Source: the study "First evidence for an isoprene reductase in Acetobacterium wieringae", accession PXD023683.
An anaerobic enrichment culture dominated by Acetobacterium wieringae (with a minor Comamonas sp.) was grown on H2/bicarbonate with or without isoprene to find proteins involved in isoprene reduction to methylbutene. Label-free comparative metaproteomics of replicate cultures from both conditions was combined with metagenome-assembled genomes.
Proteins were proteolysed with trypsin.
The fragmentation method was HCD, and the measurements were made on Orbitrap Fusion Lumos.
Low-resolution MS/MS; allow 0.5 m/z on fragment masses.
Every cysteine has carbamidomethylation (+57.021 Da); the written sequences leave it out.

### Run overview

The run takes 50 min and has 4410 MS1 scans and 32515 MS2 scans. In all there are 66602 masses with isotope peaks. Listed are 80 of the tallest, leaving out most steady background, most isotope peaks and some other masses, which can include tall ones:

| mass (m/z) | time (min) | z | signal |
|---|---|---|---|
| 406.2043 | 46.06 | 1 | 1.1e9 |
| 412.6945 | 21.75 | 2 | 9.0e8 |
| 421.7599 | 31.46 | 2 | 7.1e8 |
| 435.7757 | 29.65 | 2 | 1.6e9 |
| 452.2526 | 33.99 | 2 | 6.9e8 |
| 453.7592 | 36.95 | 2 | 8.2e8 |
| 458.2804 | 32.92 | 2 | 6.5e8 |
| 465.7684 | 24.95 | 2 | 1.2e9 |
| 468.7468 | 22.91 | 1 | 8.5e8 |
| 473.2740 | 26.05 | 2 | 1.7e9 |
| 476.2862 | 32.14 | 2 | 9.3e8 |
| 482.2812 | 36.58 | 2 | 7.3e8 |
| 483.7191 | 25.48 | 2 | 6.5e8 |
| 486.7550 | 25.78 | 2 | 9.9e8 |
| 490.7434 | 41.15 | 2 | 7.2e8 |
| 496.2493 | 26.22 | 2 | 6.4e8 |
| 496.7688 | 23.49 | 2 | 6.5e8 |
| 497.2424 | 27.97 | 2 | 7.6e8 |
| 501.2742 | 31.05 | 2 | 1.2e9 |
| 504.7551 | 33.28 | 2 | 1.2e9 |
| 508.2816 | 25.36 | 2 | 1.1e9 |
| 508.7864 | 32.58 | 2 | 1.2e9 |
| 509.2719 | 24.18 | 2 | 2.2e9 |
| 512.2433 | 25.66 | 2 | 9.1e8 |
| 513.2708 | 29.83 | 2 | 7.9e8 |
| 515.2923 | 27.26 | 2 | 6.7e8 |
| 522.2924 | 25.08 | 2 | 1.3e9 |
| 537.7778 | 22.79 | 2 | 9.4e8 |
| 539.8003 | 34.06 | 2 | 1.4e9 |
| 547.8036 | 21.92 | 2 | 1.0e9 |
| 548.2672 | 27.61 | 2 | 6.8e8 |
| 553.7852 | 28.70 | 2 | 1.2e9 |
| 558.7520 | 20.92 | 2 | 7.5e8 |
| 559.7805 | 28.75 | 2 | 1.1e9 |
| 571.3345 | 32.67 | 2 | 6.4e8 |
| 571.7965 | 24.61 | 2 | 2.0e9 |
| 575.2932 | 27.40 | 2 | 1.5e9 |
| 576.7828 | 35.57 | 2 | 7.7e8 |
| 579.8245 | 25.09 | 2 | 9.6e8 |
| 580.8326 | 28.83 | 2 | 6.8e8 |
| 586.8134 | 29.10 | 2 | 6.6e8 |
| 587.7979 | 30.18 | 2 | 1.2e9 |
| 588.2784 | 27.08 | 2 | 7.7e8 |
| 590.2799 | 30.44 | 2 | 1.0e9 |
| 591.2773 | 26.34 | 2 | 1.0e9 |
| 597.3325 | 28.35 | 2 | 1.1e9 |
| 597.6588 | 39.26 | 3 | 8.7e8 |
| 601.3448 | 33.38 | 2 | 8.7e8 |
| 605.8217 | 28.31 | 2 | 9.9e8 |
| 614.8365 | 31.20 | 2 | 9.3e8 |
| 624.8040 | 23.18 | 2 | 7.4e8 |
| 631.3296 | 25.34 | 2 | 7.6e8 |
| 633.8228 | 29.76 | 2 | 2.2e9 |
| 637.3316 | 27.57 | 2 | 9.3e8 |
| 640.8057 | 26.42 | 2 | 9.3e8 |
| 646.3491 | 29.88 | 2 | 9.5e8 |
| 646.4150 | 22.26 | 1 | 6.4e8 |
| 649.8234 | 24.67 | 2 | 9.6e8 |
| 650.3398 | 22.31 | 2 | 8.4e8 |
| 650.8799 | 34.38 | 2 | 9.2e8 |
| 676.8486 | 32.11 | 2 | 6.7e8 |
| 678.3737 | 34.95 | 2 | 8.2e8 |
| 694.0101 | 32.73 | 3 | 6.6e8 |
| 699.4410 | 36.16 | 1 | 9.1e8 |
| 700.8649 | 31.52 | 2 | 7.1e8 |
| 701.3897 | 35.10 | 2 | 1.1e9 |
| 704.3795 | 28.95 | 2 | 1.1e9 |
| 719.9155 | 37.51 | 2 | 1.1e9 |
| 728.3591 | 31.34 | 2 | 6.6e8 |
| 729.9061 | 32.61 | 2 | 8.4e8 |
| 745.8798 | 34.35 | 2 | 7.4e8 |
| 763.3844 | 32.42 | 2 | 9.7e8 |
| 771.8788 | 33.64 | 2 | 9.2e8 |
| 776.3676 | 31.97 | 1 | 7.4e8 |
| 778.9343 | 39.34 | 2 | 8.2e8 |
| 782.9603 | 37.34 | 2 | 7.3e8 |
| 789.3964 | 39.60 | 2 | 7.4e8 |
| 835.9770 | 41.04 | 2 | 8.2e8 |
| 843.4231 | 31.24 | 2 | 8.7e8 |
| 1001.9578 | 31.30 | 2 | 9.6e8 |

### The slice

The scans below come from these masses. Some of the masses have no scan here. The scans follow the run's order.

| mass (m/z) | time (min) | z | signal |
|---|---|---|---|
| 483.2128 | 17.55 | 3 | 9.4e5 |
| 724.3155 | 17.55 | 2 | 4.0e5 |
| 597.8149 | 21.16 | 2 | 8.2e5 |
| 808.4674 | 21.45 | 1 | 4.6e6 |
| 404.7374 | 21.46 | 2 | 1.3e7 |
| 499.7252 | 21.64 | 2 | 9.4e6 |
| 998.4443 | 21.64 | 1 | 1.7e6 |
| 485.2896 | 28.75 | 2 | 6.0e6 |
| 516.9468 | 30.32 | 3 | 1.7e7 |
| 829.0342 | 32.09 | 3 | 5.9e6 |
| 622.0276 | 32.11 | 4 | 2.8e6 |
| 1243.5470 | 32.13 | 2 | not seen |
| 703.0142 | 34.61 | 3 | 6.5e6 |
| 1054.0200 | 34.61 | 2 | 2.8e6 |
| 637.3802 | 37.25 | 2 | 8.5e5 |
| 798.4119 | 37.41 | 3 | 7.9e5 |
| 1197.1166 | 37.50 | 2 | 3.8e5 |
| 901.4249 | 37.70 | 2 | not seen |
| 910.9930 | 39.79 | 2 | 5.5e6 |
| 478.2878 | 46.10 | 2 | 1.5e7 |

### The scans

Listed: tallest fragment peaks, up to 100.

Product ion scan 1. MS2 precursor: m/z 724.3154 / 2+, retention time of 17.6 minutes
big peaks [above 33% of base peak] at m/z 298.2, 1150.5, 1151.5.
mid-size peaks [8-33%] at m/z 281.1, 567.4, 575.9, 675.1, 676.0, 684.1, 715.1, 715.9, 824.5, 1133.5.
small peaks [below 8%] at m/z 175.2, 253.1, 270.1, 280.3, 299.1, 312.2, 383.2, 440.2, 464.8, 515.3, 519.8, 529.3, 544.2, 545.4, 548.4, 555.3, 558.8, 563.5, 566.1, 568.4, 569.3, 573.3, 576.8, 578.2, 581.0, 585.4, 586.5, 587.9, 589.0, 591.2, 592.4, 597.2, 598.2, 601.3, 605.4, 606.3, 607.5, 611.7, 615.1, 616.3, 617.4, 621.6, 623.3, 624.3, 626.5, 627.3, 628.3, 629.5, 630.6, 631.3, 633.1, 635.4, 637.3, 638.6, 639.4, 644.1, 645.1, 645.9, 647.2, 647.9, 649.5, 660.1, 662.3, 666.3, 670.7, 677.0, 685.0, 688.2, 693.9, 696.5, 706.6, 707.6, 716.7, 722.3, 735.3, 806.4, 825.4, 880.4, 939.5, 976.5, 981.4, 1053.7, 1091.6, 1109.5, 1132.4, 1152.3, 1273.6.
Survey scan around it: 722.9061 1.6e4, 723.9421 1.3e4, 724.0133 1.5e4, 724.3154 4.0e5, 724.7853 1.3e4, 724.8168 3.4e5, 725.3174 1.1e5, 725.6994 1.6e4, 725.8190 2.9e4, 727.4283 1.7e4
Peak assignments: 175.2 = y1+; 312.2 = y2+; 383.2 = y3+; 440.2 = y4+; 696.5 = y6+; 824.5 = y7+; 939.5 = y8+; 1150.5 = y10+; 575.9 = y10++; 298.2 = b2+; 624.3 = b5+; 880.4 = b7+; 1273.6 = b11+; 1133.5 = y10-NH3+; 281.1 = b2-NH3+; 606.3 = b5-H2O+; 735.3 = b6-NH3+; 270.1 = a2+; 715.1 = precursor-H2O++; 825.4 = y7+ M+1; 1151.5 = y10+ M+1
Top hit: CHPNDQQQGAHR
Confidence: 99%

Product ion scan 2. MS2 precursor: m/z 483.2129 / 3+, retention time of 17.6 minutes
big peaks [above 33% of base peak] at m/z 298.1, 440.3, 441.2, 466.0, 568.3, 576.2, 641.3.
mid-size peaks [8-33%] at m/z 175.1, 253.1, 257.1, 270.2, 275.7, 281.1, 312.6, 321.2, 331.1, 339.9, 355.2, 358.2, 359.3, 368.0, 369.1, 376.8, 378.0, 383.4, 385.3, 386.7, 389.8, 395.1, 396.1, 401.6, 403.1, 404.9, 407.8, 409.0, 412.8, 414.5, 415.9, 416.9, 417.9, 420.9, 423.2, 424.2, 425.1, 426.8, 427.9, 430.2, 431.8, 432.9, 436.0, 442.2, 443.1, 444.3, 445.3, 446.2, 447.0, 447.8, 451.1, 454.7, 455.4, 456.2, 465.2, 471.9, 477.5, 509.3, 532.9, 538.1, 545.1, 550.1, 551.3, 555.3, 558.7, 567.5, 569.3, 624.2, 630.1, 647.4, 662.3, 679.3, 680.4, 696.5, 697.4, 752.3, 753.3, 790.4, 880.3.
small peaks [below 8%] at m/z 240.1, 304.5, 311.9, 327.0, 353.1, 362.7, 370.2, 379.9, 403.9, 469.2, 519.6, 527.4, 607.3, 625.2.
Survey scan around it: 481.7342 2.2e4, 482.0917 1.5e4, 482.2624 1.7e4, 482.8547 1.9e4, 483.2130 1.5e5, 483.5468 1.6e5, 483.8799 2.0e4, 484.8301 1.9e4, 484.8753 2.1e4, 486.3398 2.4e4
Same neutral mass as scan 1, at another charge and at about the same time. Shared peaks include scan 1's b2+, b5+, b7+, y1+, y3+, y4+, y6+ and y10++.
Peak assignments: 175.1 = y1+; 383.4 = y3+; 440.3 = y4+; 568.3 = y5+; 696.5 = y6+; 412.8 = y7++; 527.4 = y9++; 576.2 = y10++; 298.1 = b2+; 395.1 = b3+; 509.3 = b4+; 624.2 = b5+; 752.3 = b6+; 376.8 = b6++; 880.3 = b7+; 607.3 = b5-NH3+; 441.2 = y4+ M+1; 569.3 = y5+ M+1; 625.2 = b5+ M+1; 697.4 = y6+ M+1; 753.3 = b6+ M+1
Top hit: CHPNDQQQGAHR
Confidence: 99%

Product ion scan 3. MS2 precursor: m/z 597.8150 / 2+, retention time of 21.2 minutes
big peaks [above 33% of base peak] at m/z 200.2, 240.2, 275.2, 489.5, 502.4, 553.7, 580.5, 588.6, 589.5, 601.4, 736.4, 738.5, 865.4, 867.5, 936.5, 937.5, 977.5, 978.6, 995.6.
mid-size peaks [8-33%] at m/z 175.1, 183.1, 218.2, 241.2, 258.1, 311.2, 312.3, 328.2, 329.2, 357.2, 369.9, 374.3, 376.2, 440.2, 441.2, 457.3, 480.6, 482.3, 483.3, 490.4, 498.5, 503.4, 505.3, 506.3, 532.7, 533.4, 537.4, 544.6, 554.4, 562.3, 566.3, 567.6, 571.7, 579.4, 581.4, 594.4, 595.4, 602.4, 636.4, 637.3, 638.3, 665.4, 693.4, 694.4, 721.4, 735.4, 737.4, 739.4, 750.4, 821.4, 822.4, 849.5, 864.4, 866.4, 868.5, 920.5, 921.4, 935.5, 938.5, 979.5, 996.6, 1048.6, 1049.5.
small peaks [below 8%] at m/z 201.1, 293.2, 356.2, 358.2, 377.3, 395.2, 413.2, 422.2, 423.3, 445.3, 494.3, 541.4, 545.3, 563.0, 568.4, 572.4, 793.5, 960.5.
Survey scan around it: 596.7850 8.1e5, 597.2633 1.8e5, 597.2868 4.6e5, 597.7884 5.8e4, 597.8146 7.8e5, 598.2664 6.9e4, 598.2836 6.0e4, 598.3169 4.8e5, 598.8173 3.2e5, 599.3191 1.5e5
Peak assignments: 218.2 = y2+; 275.2 = y3+; 374.3 = y4+; 445.3 = y5+; 502.4 = y6+; 601.4 = y7+; 738.5 = y8+; 369.9 = y8++; 867.5 = y9+; 995.6 = y10+; 498.5 = y10++; 562.3 = y11++; 200.2 = b2+; 328.2 = b3+; 457.3 = b4+; 594.4 = b5+; 693.4 = b6+; 750.4 = b7+; 821.4 = b8+; 920.5 = b9+; 977.5 = b10+; 1048.6 = b11+; 356.2 = y4-H2O+; 721.4 = y8-NH3+; 849.5 = y9-H2O+; 183.1 = b2-NH3+; 311.2 = b3-NH3+; 440.2 = b4-NH3+; 960.5 = b10-NH3+; 566.3 = a5+; 793.5 = a8+; 588.6 = precursor-H2O++; 503.4 = y6+ M+1; 595.4 = b5+ M+1; 602.4 = y7+ M+1; 694.4 = b6+ M+1; 739.4 = y8+ M+1; 822.4 = b8+ M+1; 868.5 = y9+ M+1; 921.4 = b9+ M+1; 996.6 = y10+ M+1; 1049.5 = b11+ M+1
Top hit: AQQEHVGAVGAK
Confidence: 99%

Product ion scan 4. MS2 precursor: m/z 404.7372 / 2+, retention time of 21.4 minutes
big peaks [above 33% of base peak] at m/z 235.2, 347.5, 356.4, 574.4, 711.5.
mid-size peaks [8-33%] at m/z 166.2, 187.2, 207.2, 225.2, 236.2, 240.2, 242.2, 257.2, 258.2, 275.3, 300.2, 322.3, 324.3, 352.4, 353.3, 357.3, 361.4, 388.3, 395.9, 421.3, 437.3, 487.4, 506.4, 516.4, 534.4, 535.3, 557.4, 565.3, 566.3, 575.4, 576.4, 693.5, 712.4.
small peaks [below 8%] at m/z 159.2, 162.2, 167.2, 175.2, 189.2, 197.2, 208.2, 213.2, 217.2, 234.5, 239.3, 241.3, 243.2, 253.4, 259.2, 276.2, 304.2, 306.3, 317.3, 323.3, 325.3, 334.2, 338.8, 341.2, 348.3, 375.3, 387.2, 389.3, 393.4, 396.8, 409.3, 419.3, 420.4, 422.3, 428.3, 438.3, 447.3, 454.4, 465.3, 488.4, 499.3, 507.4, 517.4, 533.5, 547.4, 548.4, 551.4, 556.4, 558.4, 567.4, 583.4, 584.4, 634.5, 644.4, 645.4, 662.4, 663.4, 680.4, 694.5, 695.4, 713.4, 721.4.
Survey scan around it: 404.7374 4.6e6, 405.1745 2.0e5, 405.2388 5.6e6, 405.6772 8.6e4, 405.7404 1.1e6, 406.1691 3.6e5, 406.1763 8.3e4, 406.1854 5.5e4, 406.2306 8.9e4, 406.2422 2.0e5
Peak assignments: 275.3 = y2+; 388.3 = y3+; 487.4 = y4+; 574.4 = y5+; 711.5 = y6+; 356.4 = y6++; 235.2 = b2+; 322.3 = b3+; 421.3 = b4+; 534.4 = b5+; 662.4 = b6+; 257.2 = y2-H2O+; 258.2 = y2-NH3+; 556.4 = y5-H2O+; 557.4 = y5-NH3+; 693.5 = y6-H2O+; 217.2 = b2-H2O+; 304.2 = b3-H2O+; 516.4 = b5-H2O+; 644.4 = b6-H2O+; 207.2 = a2+; 506.4 = a5+; 395.9 = precursor-H2O++; 389.3 = y3+ M+1; 422.3 = b4+ M+1; 517.4 = b5-H2O+ M+1; 535.3 = b5+ M+1; 558.4 = y5-NH3+ M+1; 575.4 = y5+ M+1; 712.4 = y6+ M+1
Top hit: PHSVLQK
Confidence: 99%

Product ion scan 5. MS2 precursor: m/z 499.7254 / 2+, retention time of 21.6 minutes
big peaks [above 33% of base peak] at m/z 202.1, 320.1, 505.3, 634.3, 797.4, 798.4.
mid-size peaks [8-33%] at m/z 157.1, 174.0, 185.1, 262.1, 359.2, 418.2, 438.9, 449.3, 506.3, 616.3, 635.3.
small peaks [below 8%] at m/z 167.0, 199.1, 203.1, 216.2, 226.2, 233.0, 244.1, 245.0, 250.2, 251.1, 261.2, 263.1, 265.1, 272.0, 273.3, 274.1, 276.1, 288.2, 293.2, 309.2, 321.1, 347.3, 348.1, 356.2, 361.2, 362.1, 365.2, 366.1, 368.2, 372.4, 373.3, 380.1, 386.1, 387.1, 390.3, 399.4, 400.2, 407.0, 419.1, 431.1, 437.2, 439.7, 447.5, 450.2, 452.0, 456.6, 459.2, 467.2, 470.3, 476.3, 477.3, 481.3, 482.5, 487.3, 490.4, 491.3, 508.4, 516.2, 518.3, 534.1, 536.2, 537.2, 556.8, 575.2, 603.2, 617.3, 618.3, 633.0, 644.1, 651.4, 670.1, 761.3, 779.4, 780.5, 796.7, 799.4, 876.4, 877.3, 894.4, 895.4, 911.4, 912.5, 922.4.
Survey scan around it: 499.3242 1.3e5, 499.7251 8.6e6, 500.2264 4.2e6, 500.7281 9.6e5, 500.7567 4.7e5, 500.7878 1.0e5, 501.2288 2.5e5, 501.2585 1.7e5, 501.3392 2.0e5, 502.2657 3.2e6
Peak assignments: 262.1 = y2+; 361.2 = y3+; 418.2 = y4+; 505.3 = y5+; 634.3 = y6+; 797.4 = y7+; 911.4 = y8+; 202.1 = b2+; 365.2 = b3+; 616.3 = y6-H2O+; 894.4 = y8-NH3+; 185.1 = b2-NH3+; 348.1 = b3-NH3+; 174.0 = a2+; 419.1 = y4+ M+1; 506.3 = y5+ M+1; 635.3 = y6+ M+1; 798.4 = y7+ M+1; 895.4 = y8-NH3+ M+1; 912.5 = y8+ M+1
Top hit: SNYESGVDK
Confidence: 99%

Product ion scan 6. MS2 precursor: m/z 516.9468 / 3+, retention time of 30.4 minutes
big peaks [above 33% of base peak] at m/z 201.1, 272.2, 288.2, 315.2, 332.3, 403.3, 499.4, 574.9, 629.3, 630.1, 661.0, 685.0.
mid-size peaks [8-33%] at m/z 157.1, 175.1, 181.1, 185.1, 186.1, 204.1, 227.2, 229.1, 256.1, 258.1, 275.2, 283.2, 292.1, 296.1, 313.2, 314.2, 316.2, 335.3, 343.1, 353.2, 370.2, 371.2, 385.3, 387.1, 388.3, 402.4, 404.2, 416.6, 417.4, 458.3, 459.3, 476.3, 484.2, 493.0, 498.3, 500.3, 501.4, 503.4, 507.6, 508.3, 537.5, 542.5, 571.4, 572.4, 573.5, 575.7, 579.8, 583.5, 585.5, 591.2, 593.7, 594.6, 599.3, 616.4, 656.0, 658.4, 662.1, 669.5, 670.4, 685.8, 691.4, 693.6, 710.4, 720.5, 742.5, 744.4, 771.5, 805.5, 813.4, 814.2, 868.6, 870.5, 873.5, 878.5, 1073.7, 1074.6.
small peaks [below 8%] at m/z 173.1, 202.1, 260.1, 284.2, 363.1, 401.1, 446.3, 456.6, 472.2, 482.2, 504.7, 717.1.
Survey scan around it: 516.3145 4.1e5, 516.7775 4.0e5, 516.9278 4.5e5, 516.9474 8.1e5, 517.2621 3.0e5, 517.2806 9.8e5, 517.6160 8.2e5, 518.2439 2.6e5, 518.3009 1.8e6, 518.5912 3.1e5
Peak assignments: 275.2 = y2+; 388.3 = y3+; 616.4 = y5+; 744.4 = y6+; 873.5 = y7+; 537.5 = y9++; 593.7 = y10++; 629.3 = y11++; 292.1 = b2+; 363.1 = b3+; 476.3 = b4+; 805.5 = b7+; 403.3 = b7++; 458.3 = b4-H2O+ or b8-H2O++
Top hit: YQALAEEKDLLQK
Confidence: 99%

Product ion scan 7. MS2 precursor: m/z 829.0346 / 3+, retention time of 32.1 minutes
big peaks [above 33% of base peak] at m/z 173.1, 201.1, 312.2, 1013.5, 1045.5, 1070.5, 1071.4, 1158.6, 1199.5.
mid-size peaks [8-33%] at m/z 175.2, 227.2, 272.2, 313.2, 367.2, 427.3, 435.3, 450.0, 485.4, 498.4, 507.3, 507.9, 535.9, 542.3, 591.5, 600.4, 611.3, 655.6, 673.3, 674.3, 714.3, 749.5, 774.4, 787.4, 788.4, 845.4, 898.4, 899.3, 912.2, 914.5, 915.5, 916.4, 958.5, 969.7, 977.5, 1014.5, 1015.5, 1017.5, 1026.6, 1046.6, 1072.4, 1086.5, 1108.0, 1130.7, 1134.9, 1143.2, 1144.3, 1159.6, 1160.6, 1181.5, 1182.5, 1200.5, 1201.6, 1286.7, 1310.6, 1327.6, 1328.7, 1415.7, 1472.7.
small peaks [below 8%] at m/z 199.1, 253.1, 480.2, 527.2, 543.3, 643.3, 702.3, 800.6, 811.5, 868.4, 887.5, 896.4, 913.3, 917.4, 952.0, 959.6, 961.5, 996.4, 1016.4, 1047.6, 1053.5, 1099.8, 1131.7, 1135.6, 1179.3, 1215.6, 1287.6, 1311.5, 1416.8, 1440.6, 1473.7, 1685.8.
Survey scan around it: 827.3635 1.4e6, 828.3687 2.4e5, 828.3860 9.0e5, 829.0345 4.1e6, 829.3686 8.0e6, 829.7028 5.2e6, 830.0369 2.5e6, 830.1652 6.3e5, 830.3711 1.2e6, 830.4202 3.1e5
Peak assignments: 175.2 = y1+; 312.2 = y2+; 427.3 = y3+; 542.3 = y4+; 673.3 = y5+; 787.4 = y6+; 916.4 = y7+; 1013.5 = y8+; 507.3 = y8++; 1070.5 = y9+; 535.9 = y9++; 600.4 = y10++; 1327.6 = y11+; 1440.6 = y12+; 1685.8 = y14+; 912.2 = y15++; 969.7 = y16++; 1108.0 = y18++; 1143.2 = y19++; 201.1 = b2+; 272.2 = b3+; 435.3 = b4+; 800.6 = b7+; 914.5 = b8+; 1045.5 = b9+; 1158.6 = b10+; 1286.7 = b11+; 1415.7 = b12+; 1472.7 = b13+; 899.3 = y7-NH3+; 996.4 = y8-NH3+; 1053.5 = y9-NH3+; 1181.5 = y10-H2O+; 1182.5 = y10-NH3+; 591.5 = y10-H2O++; 1310.6 = y11-NH3+; 896.4 = b8-H2O+; 173.1 = a2+; 1199.5 = y10+ or y20++; 543.3 = y4+ M+1; 674.3 = y5+ M+1; 788.4 = y6+ M+1; 915.5 = b8+ M+1; 917.4 = y7+ M+1; 1014.5 = y8+ M+1; 1046.6 = b9+ M+1; 1071.4 = y9+ M+1; 1159.6 = b10+ M+1; 1287.6 = b11+ M+1; 1311.5 = y11-NH3+ M+1; 1328.7 = y11+ M+1; 1416.8 = b12+ M+1; 1473.7 = b13+ M+1
Top hit: SLAYIDHNMLQEGPENMDDHR
Confidence: 99%

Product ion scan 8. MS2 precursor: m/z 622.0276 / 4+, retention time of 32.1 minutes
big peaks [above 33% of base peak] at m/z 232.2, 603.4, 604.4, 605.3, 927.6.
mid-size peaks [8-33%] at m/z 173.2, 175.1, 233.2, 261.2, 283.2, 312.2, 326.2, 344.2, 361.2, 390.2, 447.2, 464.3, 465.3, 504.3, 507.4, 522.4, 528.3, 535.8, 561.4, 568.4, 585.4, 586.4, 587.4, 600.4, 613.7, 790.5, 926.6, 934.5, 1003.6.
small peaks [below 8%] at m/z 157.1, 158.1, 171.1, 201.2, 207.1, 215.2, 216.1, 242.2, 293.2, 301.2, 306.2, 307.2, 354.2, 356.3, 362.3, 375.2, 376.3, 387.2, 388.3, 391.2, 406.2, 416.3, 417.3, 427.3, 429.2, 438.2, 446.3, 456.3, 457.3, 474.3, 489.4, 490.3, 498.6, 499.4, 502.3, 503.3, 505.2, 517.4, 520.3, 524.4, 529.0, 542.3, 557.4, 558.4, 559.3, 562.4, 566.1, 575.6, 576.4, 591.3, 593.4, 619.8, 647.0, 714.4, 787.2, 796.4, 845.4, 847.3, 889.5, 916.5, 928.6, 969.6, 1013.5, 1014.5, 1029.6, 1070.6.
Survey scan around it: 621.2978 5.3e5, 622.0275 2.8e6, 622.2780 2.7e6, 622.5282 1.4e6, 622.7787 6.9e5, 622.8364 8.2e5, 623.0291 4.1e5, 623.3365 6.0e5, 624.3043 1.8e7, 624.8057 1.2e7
Same neutral mass as scan 7, at another charge and at about the same time. The peaks in common include scan 7's y4+, y6+, y7+, y8+, y8++, y9+, y9++ and y10++.
Peak assignments: 175.1 = y1+; 312.2 = y2+; 427.3 = y3+; 542.3 = y4+; 787.2 = y6+; 916.5 = y7+; 1013.5 = y8+; 507.4 = y8++; 1070.6 = y9+; 535.8 = y9++; 600.4 = y10++; 201.2 = b2+; 173.2 = a2+
Top hit: SLAYIDHNMLQEGPENMDDHR
Confidence: 90%

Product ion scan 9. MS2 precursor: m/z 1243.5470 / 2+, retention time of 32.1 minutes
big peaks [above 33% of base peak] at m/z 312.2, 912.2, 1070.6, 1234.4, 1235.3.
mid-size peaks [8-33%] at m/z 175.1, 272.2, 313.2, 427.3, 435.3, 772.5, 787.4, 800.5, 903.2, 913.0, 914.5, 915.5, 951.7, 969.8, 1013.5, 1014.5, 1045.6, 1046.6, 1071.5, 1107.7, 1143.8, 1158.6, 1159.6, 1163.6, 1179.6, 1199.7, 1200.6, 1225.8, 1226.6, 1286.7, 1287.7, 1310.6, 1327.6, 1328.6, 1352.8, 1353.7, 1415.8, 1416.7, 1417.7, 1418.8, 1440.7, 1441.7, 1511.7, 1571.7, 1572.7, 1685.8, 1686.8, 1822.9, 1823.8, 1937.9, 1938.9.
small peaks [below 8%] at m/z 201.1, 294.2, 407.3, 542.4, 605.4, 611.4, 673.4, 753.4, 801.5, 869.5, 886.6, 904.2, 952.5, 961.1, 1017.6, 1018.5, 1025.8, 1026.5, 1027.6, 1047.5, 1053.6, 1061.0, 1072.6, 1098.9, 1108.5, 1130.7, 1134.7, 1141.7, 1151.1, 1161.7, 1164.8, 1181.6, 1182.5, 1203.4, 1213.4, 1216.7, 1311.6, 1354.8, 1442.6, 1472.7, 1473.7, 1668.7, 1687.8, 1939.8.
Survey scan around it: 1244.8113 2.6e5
Peak assignments: 175.1 = y1+; 312.2 = y2+; 427.3 = y3+; 542.4 = y4+; 673.4 = y5+; 787.4 = y6+; 1013.5 = y8+; 1070.6 = y9+; 1327.6 = y11+; 1440.7 = y12+; 1571.7 = y13+; 1685.8 = y14+; 1822.9 = y15+; 912.2 = y15++; 1937.9 = y16+; 1107.7 = y18++; 201.1 = b2+; 272.2 = b3+; 435.3 = b4+; 800.5 = b7+; 914.5 = b8+; 1045.6 = b9+; 1158.6 = b10+; 1286.7 = b11+; 1415.8 = b12+; 1472.7 = b13+; 294.2 = y2-H2O+; 1053.6 = y9-NH3+; 1181.6 = y10-H2O+; 1310.6 = y11-NH3+; 1668.7 = y14-NH3+; 903.2 = y15-H2O++; 1141.7 = b10-NH3+; 407.3 = a4+; 772.5 = a7+; 886.6 = a8+; 1017.6 = a9+; 1130.7 = a10+; 1199.7 = y10+ or y20++; 1234.4 = precursor-H2O++; 801.5 = b7+ M+1; 915.5 = b8+ M+1; 1014.5 = y8+ M+1; 1046.6 = b9+ M+1; 1071.5 = y9+ M+1; 1159.6 = b10+ M+1; 1287.7 = b11+ M+1; 1311.6 = y11-NH3+ M+1; 1328.6 = y11+ M+1; 1416.7 = b12+ M+1; 1441.7 = y12+ M+1; 1473.7 = b13+ M+1; 1572.7 = y13+ M+1; 1686.8 = y14+ M+1; 1823.8 = y15+ M+1; 1938.9 = y16+ M+1
Top hit: SLAYIDHNMLQEGPENMDDHR picked at isotope +1
Confidence: 95%

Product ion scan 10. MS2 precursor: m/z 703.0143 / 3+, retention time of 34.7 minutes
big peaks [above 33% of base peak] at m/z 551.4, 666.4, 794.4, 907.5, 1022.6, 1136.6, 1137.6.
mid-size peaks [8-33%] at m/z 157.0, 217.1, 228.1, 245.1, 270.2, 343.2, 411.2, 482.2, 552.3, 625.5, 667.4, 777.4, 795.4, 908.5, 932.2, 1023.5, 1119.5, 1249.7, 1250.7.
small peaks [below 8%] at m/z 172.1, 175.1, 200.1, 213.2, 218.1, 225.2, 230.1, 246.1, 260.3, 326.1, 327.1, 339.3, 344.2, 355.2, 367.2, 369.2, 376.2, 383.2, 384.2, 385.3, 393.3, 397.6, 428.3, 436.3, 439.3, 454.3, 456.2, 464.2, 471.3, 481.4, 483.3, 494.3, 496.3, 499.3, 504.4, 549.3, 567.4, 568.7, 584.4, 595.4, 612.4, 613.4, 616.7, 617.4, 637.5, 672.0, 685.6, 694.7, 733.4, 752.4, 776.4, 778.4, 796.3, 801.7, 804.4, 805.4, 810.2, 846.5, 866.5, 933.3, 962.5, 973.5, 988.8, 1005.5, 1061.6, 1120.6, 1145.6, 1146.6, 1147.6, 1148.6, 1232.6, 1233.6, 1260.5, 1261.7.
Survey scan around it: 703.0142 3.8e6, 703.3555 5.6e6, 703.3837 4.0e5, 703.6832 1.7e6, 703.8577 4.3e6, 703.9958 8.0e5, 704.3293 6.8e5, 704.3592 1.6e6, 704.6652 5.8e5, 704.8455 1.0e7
Peak assignments: 260.3 = y2+; 504.4 = y4+; 733.4 = y6+; 846.5 = y7+; 1145.6 = y10+; 752.4 = y13++; 932.2 = y16++; 245.1 = b2+; 376.2 = b3+; 962.5 = b8+; 228.1 = b2-NH3+; 217.1 = a2+; 1146.6 = y10+ M+1
Top hit: MLMIDTEKGEIINDEDLK
Confidence: 90%

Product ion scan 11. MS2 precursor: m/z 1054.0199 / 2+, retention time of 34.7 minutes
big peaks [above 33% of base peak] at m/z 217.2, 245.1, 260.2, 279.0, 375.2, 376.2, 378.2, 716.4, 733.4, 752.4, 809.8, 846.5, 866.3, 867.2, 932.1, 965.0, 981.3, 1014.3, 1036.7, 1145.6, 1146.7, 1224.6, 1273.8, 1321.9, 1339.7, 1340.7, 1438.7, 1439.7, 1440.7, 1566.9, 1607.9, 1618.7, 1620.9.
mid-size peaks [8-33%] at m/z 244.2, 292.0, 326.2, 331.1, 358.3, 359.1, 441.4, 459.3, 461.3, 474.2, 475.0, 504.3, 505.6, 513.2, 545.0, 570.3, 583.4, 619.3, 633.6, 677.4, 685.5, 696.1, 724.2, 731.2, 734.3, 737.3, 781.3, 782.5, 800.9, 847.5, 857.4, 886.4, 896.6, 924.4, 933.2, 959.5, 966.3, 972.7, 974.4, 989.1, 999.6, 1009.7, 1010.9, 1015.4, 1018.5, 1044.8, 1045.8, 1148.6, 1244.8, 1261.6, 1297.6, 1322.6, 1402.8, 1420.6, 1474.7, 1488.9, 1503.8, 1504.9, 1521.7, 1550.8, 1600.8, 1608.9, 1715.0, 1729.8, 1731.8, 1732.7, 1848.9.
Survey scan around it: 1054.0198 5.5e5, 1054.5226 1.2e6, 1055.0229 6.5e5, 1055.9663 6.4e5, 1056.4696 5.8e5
Same neutral mass as scan 10, at another charge and at about the same time. The peaks in common include that scan's b3+, y2+, y4+, y6+, y7+, y10+, y13++ and y16++.
Peak assignments: 260.2 = y2+; 375.2 = y3+; 504.3 = y4+; 619.3 = y5+; 733.4 = y6+; 846.5 = y7+; 959.5 = y8+; 545.0 = y9++; 1145.6 = y10+; 1273.8 = y11+; 1402.8 = y12+; 1503.8 = y13+; 752.4 = y13++; 1618.7 = y14+; 809.8 = y14++; 1731.8 = y15+; 932.1 = y16++; 245.1 = b2+; 376.2 = b3+; 1148.6 = b10+; 1261.6 = b11+; 1488.9 = b13+; 924.4 = b16++; 981.3 = b17++; 1600.8 = y14-H2O+; 217.2 = a2+; 461.3 = a4+; 677.4 = a6+; 358.3 = b3-H2O+ or y3-NH3+; 1715.0 = b15-H2O+ or y15-NH3+; 734.3 = y6+ M+1; 847.5 = y7+ M+1; 1146.7 = y10+ M+1; 1504.9 = y13+ M+1
Top hit: MLMIDTEKGEIINDEDLK
Confidence: 99%

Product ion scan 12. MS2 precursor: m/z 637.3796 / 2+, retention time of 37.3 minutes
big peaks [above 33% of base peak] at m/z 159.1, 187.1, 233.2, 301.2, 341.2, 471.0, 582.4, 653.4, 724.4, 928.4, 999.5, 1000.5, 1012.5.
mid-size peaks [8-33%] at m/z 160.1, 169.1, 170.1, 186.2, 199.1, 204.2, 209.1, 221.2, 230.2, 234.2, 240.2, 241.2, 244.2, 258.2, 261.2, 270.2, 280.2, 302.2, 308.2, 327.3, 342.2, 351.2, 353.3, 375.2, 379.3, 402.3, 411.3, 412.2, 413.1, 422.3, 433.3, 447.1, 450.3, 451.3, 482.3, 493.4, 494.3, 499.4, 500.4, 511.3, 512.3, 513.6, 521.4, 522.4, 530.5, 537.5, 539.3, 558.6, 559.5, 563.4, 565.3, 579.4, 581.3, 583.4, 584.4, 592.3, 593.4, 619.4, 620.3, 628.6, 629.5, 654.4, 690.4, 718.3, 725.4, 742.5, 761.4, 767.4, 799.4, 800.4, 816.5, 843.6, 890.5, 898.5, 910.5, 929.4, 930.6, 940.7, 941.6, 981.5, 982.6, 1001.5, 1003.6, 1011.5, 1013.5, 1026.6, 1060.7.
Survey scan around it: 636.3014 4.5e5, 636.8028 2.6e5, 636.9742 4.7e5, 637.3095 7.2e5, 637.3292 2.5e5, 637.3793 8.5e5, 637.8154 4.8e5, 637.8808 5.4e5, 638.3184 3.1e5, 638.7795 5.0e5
Peak assignments: no ion series assigned
Top hit: not identified

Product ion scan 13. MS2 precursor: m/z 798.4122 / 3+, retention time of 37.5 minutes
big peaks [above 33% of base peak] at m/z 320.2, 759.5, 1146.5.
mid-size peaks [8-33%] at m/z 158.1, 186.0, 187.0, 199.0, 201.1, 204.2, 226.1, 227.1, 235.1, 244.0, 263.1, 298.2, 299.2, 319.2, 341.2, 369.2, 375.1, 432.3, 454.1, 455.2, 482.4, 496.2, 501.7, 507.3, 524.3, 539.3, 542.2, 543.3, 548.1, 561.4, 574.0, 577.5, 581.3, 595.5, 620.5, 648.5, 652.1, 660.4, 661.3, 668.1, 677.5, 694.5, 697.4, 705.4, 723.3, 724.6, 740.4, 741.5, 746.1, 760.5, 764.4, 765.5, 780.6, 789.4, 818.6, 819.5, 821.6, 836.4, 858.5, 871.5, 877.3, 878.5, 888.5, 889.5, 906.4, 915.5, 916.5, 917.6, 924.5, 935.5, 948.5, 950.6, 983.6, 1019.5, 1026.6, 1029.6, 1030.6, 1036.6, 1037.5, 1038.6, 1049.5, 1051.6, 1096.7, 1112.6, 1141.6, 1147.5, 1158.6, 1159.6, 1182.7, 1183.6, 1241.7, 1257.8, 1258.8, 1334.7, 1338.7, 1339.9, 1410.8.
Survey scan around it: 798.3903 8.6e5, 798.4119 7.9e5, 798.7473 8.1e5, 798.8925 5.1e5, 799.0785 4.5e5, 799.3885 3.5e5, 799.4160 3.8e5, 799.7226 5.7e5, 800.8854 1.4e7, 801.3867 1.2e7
Peak assignments: 204.2 = y2+; 319.2 = y3+; 432.3 = y4+; 561.4 = y5+; 660.4 = y6+; 759.5 = y7+; 858.5 = y8+; 915.5 = y9+; 1029.6 = y10+; 1158.6 = y11+; 1096.7 = y21++; 542.2 = b5+; 320.2 = b6++; 740.4 = b7+; 924.5 = b9+; 1037.5 = b10+; 524.3 = b5-H2O+; 723.3 = b7-NH3+; 906.4 = b9-H2O+; 1019.5 = b10-H2O+; 760.5 = y7+ M+1; 916.5 = y9+ M+1; 1030.6 = y10+ M+1; 1038.6 = b10+ M+1; 1159.6 = y11+ M+1
Top hit: NSPQDPTPSLVVENGVVVELDGK
Confidence: 99%

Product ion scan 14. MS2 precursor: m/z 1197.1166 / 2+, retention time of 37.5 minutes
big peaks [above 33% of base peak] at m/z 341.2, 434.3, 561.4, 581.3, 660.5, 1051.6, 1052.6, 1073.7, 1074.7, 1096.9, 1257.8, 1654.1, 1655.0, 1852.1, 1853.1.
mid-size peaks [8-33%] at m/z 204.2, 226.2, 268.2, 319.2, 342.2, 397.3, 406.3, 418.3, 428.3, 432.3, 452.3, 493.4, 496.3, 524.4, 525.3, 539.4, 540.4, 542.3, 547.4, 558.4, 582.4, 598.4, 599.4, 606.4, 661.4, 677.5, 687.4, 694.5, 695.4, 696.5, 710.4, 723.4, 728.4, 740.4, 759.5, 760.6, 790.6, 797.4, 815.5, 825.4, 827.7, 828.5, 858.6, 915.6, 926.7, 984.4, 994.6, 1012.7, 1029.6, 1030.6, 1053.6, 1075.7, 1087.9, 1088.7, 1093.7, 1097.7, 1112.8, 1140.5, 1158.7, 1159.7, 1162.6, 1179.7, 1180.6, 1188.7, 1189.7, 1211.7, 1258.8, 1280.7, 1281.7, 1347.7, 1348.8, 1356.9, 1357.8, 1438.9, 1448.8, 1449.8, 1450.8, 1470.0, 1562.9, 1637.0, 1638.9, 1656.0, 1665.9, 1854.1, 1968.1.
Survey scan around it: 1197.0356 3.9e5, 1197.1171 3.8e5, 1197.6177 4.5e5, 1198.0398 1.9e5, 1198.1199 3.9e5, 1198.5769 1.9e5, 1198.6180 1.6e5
The same neutral mass as scan 13, in a different charge state and at about the same time. The peaks in common include scan 13's y5+, y6+, y7+, y8+, y9+, y10+, y11+ and y21++.
Peak assignments: 204.2 = y2+; 319.2 = y3+; 432.3 = y4+; 561.4 = y5+; 660.5 = y6+; 759.5 = y7+; 858.6 = y8+; 915.6 = y9+; 1029.6 = y10+; 1158.7 = y11+; 1257.8 = y12+; 1356.9 = y13+; 1470.0 = y14+; 1654.1 = y16+; 827.7 = y16++; 1852.1 = y18+; 926.7 = y18++; 1096.9 = y21++; 1140.5 = y22++; 542.3 = b5+; 740.4 = b7+; 524.4 = b5-H2O+; 525.3 = b5-NH3+; 723.4 = b7-NH3+; 1347.7 = b13-NH3+; 661.4 = y6+ M+1; 760.6 = y7+ M+1; 1030.6 = y10+ M+1; 1159.7 = y11+ M+1; 1258.8 = y12+ M+1; 1357.8 = y13+ M+1; 1655.0 = y16+ M+1; 1853.1 = y18+ M+1
Top hit: NSPQDPTPSLVVENGVVVELDGK
Confidence: 99%

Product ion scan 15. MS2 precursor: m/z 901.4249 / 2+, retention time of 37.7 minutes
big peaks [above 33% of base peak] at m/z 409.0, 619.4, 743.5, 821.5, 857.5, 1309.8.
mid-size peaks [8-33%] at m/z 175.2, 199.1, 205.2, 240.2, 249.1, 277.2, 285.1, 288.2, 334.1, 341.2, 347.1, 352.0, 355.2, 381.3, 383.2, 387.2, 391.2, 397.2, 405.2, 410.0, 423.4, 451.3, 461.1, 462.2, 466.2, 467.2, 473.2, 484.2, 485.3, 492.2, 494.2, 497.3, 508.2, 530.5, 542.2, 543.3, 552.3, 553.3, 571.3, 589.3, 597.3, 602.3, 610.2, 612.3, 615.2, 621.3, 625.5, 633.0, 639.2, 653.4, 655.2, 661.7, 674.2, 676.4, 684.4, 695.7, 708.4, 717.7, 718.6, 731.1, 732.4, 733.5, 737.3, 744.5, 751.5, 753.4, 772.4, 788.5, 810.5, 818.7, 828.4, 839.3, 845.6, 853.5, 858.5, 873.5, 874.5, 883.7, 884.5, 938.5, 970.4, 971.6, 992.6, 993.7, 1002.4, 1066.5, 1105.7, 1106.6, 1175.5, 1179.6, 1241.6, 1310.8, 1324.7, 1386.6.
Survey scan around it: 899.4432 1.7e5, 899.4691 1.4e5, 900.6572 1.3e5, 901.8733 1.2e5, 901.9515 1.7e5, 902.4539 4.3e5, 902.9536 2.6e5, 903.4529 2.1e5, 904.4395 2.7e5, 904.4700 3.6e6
Peak assignments: no ion series assigned
Top hit: not identified

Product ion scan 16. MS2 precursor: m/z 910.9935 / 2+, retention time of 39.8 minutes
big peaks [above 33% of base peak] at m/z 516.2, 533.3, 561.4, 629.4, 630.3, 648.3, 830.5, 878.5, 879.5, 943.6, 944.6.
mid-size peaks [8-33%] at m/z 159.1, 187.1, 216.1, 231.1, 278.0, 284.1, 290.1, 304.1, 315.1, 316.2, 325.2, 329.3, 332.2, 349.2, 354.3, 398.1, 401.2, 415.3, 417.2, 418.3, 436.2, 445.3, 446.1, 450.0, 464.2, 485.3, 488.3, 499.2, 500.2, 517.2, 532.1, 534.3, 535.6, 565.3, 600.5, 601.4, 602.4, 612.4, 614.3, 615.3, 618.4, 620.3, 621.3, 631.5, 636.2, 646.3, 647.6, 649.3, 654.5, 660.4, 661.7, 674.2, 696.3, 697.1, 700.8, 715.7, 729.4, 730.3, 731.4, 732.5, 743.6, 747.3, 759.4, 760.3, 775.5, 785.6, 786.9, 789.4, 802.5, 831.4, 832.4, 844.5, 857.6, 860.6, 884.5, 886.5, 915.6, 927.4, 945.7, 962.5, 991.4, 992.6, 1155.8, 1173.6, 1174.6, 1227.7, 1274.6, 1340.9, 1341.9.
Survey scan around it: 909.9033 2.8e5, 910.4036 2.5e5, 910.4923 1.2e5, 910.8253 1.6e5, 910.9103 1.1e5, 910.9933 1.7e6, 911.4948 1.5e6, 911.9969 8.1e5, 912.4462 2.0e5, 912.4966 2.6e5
Peak assignments: 231.1 = y2+; 878.5 = y9+; 991.4 = y10+; 216.1 = b2+; 315.1 = b3+; 646.3 = b6+; 759.4 = b7+; 830.5 = b8+; 943.6 = b9+; 648.3 = y7-H2O+; 618.4 = a6+; 731.4 = a7+; 802.5 = a8+; 649.3 = y7-H2O+ M+1; 760.3 = b7+ M+1; 879.5 = y9+ M+1; 944.6 = b9+ M+1
Top hit: SKVPAYLAIPDAGGYSVL
Confidence: 99%

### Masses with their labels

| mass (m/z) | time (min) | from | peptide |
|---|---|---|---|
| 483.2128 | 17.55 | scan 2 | CHPNDQQQGAHR |
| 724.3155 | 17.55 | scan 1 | CHPNDQQQGAHR |
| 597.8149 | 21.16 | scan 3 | AQQEHVGAVGAK |
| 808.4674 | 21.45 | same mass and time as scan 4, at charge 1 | PHSVLQK |
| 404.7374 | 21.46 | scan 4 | PHSVLQK |
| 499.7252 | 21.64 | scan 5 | SNYESGVDK |
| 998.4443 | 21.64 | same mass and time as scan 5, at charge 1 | SNYESGVDK |
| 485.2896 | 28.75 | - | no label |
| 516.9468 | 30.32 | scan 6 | YQALAEEKDLLQK |
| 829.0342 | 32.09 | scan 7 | SLAYIDHNMLQEGPENMDDHR |
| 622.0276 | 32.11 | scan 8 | SLAYIDHNMLQEGPENMDDHR |
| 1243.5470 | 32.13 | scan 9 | SLAYIDHNMLQEGPENMDDHR picked at isotope +1 |
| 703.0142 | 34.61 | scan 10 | MLMIDTEKGEIINDEDLK |
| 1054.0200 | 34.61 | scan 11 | MLMIDTEKGEIINDEDLK |
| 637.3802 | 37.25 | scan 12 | no label |
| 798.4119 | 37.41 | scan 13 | NSPQDPTPSLVVENGVVVELDGK |
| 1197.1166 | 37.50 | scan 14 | NSPQDPTPSLVVENGVVVELDGK |
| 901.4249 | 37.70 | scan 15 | no label |
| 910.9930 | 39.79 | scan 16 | SKVPAYLAIPDAGGYSVL |
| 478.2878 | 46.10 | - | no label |